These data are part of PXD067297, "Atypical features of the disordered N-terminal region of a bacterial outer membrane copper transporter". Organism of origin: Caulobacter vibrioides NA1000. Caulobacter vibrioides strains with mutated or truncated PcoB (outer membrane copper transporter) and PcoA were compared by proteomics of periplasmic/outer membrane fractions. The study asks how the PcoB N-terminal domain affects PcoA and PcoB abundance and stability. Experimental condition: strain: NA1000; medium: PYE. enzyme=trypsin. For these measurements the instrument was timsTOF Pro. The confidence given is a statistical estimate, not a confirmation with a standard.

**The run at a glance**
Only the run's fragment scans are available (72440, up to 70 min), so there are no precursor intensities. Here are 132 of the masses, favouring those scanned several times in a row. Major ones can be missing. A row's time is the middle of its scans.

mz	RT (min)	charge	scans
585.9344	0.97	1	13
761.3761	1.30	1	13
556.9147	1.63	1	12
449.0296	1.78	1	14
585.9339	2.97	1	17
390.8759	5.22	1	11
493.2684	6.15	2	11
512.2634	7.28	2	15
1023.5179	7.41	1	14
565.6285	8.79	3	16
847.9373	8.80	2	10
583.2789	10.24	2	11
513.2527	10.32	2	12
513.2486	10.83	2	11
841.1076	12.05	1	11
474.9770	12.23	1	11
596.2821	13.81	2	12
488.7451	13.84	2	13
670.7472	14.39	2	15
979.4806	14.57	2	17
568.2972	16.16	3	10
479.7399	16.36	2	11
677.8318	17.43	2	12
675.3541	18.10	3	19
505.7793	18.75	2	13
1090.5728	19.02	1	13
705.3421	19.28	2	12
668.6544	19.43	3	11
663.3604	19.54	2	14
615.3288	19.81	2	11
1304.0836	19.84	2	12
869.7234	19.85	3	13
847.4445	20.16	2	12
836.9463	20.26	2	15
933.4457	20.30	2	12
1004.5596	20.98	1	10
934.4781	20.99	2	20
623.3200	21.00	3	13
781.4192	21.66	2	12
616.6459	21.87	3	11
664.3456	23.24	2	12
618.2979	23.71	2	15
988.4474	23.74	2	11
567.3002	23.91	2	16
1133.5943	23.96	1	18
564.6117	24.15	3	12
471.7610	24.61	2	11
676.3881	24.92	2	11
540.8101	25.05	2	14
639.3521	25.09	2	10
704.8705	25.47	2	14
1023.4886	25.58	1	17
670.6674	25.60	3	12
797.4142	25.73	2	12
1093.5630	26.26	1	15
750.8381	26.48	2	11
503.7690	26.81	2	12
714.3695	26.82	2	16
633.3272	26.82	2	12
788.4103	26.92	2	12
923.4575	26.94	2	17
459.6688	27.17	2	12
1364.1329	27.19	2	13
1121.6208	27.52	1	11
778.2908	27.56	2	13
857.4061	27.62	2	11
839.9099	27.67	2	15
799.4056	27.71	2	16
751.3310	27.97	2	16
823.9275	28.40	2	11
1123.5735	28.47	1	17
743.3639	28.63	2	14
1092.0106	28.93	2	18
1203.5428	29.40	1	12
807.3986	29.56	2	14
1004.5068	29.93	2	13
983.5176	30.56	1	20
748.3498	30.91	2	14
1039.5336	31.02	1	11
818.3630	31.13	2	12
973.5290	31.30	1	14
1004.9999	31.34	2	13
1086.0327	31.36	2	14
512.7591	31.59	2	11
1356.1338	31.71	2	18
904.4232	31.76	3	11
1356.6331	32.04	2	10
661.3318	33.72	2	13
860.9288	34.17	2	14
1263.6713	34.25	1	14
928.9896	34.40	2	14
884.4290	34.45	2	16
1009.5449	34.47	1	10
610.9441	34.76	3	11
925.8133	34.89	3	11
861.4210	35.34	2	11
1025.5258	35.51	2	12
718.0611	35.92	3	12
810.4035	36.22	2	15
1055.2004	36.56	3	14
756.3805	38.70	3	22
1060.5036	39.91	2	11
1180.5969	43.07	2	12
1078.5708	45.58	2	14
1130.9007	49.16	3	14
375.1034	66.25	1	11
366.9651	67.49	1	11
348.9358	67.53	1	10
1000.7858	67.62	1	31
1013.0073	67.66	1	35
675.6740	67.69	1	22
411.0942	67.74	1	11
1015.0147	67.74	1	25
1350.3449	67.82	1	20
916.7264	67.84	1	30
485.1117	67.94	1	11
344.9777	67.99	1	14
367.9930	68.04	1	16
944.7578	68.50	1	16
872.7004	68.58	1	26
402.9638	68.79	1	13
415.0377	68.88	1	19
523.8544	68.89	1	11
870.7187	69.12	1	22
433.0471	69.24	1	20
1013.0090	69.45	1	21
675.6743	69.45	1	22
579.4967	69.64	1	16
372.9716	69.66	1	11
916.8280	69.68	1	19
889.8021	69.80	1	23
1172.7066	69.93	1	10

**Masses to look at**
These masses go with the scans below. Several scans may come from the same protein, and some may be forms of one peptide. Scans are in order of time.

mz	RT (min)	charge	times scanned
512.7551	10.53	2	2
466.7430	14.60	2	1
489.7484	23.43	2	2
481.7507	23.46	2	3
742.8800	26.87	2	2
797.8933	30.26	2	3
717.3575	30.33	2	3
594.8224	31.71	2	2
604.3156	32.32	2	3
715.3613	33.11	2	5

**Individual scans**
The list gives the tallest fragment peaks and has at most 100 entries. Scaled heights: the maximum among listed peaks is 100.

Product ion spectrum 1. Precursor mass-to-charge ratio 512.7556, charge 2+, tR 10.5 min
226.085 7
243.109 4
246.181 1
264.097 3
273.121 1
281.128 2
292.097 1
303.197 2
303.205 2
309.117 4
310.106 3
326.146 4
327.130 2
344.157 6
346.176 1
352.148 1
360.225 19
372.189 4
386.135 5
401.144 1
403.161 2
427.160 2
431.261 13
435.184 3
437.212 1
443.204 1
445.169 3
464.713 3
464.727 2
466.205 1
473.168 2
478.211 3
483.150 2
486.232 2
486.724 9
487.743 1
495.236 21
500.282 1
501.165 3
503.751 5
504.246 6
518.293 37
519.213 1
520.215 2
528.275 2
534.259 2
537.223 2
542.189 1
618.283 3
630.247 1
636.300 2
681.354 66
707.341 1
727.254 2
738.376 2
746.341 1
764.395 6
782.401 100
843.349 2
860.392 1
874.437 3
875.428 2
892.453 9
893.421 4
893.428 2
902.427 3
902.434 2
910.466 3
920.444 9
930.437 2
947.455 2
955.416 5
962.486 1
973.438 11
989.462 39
Fragment annotation: 246.181 [y2], 303.205 [y3], 360.225 [y4], 431.261 [y5], 518.293 [y6], 681.354 [y7], 782.401 [y8], 910.466 [y9], 243.109 [b2], 344.157 [b3], 500.282 [y6-H2O], 764.395 [y8-H2O], 892.453 [y9-H2O], 893.428 [y9-NH3], 226.085 [b2-NH3], 326.146 [b3-H2O], 327.130 [b3-NH3], 860.392 [b9-H2O], 503.751 [parent-H2O^2], 504.246 [parent-NH3^2], 273.121 [int. SAGG], 352.148 [int. TYS]
Proposed sequence: NQTYSAGGVK
How sure: confident, 99%
Source protein: Flagellar hook protein FlgE (flgE, P35806)

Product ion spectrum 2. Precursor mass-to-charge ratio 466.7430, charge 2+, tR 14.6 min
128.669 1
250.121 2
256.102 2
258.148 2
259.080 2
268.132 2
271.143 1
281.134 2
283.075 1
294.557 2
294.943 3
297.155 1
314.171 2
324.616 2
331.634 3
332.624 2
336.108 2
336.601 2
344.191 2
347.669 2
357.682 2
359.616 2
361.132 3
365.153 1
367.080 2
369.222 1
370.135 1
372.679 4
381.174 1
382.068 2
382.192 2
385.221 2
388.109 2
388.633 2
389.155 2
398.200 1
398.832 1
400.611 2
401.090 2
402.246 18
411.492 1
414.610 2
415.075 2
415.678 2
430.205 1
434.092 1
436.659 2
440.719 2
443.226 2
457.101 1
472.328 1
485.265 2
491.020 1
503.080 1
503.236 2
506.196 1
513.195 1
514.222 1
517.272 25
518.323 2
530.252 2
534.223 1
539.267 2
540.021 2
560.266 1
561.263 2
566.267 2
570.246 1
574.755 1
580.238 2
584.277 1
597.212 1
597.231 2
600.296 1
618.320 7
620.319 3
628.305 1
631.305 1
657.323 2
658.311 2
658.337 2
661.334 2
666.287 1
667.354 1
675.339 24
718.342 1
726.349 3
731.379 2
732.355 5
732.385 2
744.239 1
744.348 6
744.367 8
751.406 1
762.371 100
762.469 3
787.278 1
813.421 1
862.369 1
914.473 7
Fragment annotation: 402.246 [y4], 517.272 [y5], 618.320 [y6], 675.339 [y7], 762.371 [y8], 258.148 [b3], 385.221 [y4-NH3], 657.323 [y7-H2O], 658.311 [y7-NH3], 744.367 [y8-H2O], 297.155 [b4-H2O], 398.200 [b5-H2O], 570.246 [b7-H2O], 361.132 [int. SGTD]
Proposed sequence: GISGTDGGLR
How sure: confident, 99%
Source protein: CHASE2 membrane receptor (CCNA_00635, A0A0H3C5X1)

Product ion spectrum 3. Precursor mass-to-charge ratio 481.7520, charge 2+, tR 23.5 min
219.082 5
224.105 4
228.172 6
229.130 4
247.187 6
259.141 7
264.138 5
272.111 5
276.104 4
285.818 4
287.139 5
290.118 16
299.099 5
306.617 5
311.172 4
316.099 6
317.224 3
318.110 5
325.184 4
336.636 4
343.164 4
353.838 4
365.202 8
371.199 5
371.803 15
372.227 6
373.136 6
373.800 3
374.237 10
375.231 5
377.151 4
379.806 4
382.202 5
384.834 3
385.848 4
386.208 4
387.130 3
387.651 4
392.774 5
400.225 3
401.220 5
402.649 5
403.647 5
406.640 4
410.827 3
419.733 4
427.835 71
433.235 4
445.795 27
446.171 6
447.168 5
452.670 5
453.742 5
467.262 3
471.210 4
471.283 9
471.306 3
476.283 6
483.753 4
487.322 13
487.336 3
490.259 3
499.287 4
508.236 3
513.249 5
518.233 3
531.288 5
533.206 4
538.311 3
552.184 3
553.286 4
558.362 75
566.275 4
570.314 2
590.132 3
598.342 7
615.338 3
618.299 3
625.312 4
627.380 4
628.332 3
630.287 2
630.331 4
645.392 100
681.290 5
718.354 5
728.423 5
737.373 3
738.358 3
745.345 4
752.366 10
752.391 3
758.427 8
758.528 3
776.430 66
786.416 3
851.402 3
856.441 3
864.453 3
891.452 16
Fragment annotation: 317.224 [y3], 374.237 [y4], 487.322 [y5], 558.362 [y6], 645.392 [y7], 776.430 [y8], 891.452 [y9], 318.110 [b3], 228.172 [y2-H2O], 627.380 [y7-H2O], 758.427 [y8-H2O], 387.130 [b4-H2O], 290.118 [a3]
Proposed sequence: ADMSALGAVK
How sure: confident, 99%
Source protein: Flagellin (fljJ, A0A0H3C8A4)

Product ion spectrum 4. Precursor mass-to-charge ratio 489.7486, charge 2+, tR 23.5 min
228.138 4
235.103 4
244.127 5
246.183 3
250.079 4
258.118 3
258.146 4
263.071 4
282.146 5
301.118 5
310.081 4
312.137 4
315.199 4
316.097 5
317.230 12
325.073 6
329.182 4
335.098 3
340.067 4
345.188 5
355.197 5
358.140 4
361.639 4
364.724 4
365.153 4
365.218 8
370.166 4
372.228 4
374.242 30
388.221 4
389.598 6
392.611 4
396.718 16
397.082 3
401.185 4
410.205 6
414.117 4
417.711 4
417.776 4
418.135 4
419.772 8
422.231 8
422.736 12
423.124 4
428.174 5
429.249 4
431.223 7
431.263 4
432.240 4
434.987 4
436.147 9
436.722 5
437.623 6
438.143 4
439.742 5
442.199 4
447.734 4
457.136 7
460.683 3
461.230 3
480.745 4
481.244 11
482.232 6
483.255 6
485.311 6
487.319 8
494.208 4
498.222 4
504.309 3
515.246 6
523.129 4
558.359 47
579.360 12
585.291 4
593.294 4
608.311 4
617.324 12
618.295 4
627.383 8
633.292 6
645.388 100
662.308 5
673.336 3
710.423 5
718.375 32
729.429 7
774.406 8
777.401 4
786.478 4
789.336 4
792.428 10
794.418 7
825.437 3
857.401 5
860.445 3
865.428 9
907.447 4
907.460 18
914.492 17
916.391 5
Compared with scan 3, this peptide measures about 15.99 Da heavier. Recurring here: that scan's y4, y5, y6 and y7. Moved by the same mass: scan 3's y8 to 792.428, y9 to 907.460.
Fragment annotation: 246.183 [y2], 374.242 [y4], 487.319 [y5], 558.359 [y6], 645.388 [y7], 792.428 [y8], 396.718 [y8^2], 907.460 [y9], 627.383 [y7-H2O], 774.406 [y8-H2O], 316.097 [b3-H2O], 480.745 [parent-H2O^2], 481.244 [parent-NH3^2], 329.182 [int. SALG]
Proposed sequence: ADM[Oxidation]SALGAVK
How sure: confident, 99%
Source protein: Flagellin (fljJ, A0A0H3C8A4)

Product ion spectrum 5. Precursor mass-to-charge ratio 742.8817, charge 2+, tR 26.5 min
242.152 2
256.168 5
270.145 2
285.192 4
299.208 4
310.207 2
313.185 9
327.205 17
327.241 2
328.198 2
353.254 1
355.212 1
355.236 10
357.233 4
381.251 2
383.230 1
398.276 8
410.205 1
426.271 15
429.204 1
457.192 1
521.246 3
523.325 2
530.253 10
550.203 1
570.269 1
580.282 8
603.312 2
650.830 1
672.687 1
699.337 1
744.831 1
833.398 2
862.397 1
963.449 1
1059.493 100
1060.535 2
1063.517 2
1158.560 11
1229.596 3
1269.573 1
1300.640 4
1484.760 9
Fragment annotation: 603.312 [y5], 833.398 [y7], 1059.493 [y9], 530.253 [y9^2], 1158.560 [y10], 1229.596 [y11], 1300.640 [y12], 650.830 [y12^2], 256.168 [b3], 327.205 [b4], 426.271 [b5], 523.325 [b6], 521.246 [y9-H2O^2], 299.208 [a4], 398.276 [a5], 1484.760 [parent], 242.152 [int. AAV], 313.185 [int. AAAV], 457.192 [int. PETE]
Proposed sequence: IAAAVPETEIEGER
How sure: confident, 99%
Source protein: Aldo/keto reductase family protein (CCNA_03097, A0A0H3CCD3)

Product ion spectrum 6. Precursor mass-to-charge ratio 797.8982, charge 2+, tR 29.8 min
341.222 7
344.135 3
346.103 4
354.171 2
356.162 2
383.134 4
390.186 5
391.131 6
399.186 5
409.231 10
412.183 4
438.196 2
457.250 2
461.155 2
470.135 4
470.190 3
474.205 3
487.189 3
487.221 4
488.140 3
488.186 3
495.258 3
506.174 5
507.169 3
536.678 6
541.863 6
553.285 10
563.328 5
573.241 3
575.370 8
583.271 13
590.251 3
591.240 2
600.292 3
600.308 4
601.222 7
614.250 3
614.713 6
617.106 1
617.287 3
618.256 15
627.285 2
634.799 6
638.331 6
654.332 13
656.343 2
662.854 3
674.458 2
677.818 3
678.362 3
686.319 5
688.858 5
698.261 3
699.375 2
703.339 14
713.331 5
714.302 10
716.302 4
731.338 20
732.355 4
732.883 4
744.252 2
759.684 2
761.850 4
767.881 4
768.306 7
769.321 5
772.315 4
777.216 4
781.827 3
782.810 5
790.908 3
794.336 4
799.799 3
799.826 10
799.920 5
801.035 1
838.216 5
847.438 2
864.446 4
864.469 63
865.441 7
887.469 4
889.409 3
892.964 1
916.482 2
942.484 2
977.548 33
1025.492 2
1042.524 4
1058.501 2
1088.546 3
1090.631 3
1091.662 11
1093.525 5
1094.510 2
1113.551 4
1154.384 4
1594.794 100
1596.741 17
Fragment annotation: 409.231 [y3], 553.285 [y5], 654.332 [y6], 864.469 [y8], 977.548 [y9], 1090.631 [y10], 391.131 [b4], 618.256 [b6], 731.338 [b7], 1042.524 [b10], 847.438 [y8-NH3], 488.140 [b5-NH3], 601.222 [b6-NH3], 713.331 [b7-H2O], 1025.492 [b10-NH3], 1594.794 [parent]
Proposed sequence: MSGDNILPITGSPHR
How sure: confident, 99%
Source protein: Nucleoside-diphosphate-sugar epimerase (CCNA_02942, A0A0H3CAD1)

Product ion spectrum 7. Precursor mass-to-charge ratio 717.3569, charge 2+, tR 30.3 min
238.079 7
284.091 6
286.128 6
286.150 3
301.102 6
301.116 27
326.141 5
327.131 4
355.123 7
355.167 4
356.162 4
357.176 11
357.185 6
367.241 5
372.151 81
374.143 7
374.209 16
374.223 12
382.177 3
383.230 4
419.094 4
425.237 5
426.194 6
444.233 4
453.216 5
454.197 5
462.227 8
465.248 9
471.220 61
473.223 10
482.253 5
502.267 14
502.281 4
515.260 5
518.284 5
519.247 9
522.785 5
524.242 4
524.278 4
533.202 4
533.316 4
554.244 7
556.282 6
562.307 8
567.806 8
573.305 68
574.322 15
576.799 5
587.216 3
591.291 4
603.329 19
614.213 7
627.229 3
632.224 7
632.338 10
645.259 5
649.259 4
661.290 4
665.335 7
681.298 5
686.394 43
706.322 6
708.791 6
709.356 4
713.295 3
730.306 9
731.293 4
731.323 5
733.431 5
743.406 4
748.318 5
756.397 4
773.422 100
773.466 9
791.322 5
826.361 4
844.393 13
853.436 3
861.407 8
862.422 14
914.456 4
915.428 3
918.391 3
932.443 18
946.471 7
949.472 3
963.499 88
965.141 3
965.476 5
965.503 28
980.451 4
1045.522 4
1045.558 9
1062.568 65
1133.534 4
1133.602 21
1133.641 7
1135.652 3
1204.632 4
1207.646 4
Fragment annotation: 374.209 [y3], 502.267 [y4], 573.305 [y5], 686.394 [y6], 773.422 [y7], 963.499 [y8], 482.253 [y8^2], 1062.568 [y9], 1133.602 [y10], 1204.632 [y11], 301.116 [b3], 372.151 [b4], 471.220 [b5], 661.290 [b6], 748.318 [b7], 861.407 [b8], 932.443 [b9], 286.150 [y2-NH3], 357.185 [y3-NH3], 556.282 [y5-NH3], 756.397 [y7-NH3], 946.471 [y8-NH3], 1045.558 [y9-NH3], 522.785 [y9-H2O^2], 284.091 [b3-NH3], 355.123 [b4-NH3], 453.216 [b5-H2O], 454.197 [b5-NH3], 730.306 [b7-H2O], 731.293 [b7-NH3], 844.393 [b8-NH3], 915.428 [b9-NH3]
Proposed sequence: DNAAVW[Trp->Kynurenin]SIAQAQR
How sure: fairly confident, 90%
Source protein: Flagellin (fljJ, A0A0H3C8A4)

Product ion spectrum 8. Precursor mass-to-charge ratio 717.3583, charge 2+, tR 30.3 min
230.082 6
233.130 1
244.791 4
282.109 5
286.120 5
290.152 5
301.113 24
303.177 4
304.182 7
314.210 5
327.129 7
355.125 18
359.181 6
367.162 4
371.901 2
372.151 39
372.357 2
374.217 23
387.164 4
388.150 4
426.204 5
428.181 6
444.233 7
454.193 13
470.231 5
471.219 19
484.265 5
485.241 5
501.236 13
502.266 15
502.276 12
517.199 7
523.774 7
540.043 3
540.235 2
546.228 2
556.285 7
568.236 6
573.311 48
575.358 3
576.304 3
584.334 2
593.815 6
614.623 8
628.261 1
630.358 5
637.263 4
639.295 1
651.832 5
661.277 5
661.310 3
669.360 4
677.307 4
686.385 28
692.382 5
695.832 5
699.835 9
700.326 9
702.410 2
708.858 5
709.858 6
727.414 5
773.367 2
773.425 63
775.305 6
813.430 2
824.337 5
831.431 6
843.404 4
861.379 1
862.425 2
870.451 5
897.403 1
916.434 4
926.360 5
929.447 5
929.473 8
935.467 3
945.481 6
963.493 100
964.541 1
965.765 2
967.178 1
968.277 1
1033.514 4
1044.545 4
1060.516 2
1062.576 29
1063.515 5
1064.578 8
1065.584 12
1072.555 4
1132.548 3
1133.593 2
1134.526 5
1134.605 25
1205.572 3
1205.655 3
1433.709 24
The same precursor as scan 7 and at about the same time. Recurring here: that scan's y3, y4, y5, y6, y7, y8, y9 and y10.
Fragment annotation: 303.177 [y2], 374.217 [y3], 502.276 [y4], 573.311 [y5], 686.385 [y6], 773.425 [y7], 963.493 [y8], 1062.576 [y9], 1133.593 [y10], 301.113 [b3], 372.151 [b4], 471.219 [b5], 1060.516 [b10], 484.265 [y4-H2O], 485.241 [y4-NH3], 556.285 [y5-NH3], 669.360 [y6-NH3], 945.481 [y8-H2O], 1044.545 [y9-H2O], 593.815 [y11-H2O^2], 355.125 [b4-NH3], 454.193 [b5-NH3], 843.404 [b8-H2O], 708.858 [parent-NH3^2], 1433.709 [parent], 290.152 [int. VW[Trp->Kynurenin]]
Proposed sequence: DNAAVW[Trp->Kynurenin]SIAQAQR
How sure: fairly confident, 90%
Source protein: Flagellin (fljJ, A0A0H3C8A4)

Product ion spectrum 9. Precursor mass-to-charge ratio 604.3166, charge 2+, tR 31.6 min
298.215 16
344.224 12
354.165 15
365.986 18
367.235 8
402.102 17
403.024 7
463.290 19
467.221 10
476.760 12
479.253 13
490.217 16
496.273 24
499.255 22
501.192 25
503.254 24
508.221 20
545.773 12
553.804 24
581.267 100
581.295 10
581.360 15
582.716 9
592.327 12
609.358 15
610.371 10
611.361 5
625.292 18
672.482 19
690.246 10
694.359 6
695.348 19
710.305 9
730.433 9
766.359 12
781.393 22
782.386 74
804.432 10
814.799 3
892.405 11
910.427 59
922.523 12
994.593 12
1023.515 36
Fragment annotation: 467.221 [y3], 581.267 [y5], 694.359 [y6], 781.393 [y7], 910.427 [y8], 1023.515 [y9], 298.215 [b3], 892.405 [y8-H2O], 503.254 [y9-H2O^2], 496.273 [b5-H2O], 609.358 [b6-H2O]
Proposed sequence: ALIESLGGEYR
How sure: confident, 99%
Source protein: FAD-dependent dehydrogenase (CCNA_01490, A0A0H3C7H0)

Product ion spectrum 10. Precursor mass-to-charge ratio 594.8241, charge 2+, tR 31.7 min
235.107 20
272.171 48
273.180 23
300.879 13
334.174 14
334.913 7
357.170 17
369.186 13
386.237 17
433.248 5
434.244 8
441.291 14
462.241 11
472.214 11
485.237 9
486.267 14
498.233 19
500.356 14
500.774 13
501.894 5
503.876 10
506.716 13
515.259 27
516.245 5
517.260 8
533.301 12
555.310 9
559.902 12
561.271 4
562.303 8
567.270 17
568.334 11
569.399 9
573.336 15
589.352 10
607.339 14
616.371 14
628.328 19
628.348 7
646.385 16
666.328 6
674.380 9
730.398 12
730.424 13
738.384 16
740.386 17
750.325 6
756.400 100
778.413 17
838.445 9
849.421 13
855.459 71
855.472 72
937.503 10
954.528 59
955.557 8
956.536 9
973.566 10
Fragment annotation: 272.171 [y2], 515.259 [y4], 628.348 [y5], 756.400 [y6], 855.472 [y7], 954.528 [y8], 235.107 [b2], 334.174 [b3], 433.248 [b4], 674.380 [b6], 369.186 [y3-H2O], 498.233 [y4-NH3], 738.384 [y6-H2O], 838.445 [y7-NH3], 937.503 [y8-NH3], 485.237 [int. QIQD]
Proposed sequence: SFVVQIQDPR
How sure: confident, 99%
Source protein: Nucleoside-diphosphate-sugar epimerase (CCNA_02942, A0A0H3CAD1)

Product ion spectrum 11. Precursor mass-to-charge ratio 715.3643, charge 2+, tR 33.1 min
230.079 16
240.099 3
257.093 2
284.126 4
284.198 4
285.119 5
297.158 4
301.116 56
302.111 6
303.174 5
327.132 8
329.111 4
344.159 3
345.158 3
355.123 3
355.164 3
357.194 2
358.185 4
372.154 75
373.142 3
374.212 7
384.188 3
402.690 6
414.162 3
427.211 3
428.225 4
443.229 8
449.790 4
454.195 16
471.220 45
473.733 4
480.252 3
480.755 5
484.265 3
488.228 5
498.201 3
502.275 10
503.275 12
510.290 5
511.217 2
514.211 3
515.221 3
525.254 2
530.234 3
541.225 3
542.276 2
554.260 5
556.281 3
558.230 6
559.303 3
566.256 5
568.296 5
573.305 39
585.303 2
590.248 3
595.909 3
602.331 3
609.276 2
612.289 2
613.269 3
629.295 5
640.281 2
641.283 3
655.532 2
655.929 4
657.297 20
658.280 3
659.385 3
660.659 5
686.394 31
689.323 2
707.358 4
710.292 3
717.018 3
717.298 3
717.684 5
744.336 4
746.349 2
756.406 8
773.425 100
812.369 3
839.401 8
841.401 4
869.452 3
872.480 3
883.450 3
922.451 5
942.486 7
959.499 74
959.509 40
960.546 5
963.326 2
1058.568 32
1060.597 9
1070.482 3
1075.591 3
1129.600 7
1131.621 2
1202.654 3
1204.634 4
Relative to scan 7, this peptide measures about 3.99 Da lighter. The peaks in common include that scan's b3, b4, b5, y3, y4, y5, y6 and y7. Shifted by that mass, divided by the ion's charge: scan 7's b6 to 657.297, b7 to 744.336, y8 to 959.509, y8^2 to 480.252, y9 to 1058.568.
Fragment annotation: 303.174 [y2], 374.212 [y3], 502.275 [y4], 573.305 [y5], 686.394 [y6], 773.425 [y7], 959.509 [y8], 480.252 [y8^2], 1058.568 [y9], 1129.600 [y10], 230.079 [b2], 301.116 [b3], 372.154 [b4], 471.220 [b5], 657.297 [b6], 744.336 [b7], 357.194 [y3-NH3], 484.265 [y4-H2O], 556.281 [y5-NH3], 756.406 [y7-NH3], 942.486 [y8-NH3], 355.123 [b4-NH3], 454.195 [b5-NH3], 640.281 [b6-NH3], 839.401 [b8-H2O], 344.159 [a4]
Proposed sequence: DNAAVWSIAQAQR
How sure: confident, 99%
Source protein: Flagellin (fljJ, A0A0H3C8A4)

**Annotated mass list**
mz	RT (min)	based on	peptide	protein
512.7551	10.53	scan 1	NQTYSAGGVK	flgE
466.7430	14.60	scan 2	GISGTDGGLR	CHASE2 membrane receptor (A0A0H3C5X1)
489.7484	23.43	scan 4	ADM[Oxidation]SALGAVK	fljJ
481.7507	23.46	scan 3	ADMSALGAVK	fljJ
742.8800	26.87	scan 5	IAAAVPETEIEGER	Aldo/keto reductase family protein (A0A0H3CCD3)
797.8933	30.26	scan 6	MSGDNILPITGSPHR	Nucleoside-diphosphate-sugar epimerase (A0A0H3CAD1)
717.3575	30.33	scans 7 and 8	DNAAVW[Trp->Kynurenin]SIAQAQR	fljJ
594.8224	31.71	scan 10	SFVVQIQDPR	Nucleoside-diphosphate-sugar epimerase (A0A0H3CAD1)
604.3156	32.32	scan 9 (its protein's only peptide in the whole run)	ALIESLGGEYR	FAD-dependent dehydrogenase (A0A0H3C7H0) (rests on one peptide)
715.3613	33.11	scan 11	DNAAVWSIAQAQR	fljJ

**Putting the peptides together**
- Scans 3, 4, 7, 8 and 11: 2 peptides of Flagellin (fljJ, A0A0H3C8A4). These scans cover residues 43-65 of its 278 residues.
- Scans 6 and 10: 2 peptides of Nucleoside-diphosphate-sugar epimerase (CCNA_02942, A0A0H3CAD1). These scans cover residues 112-121 and 138-152 of its 389 residues.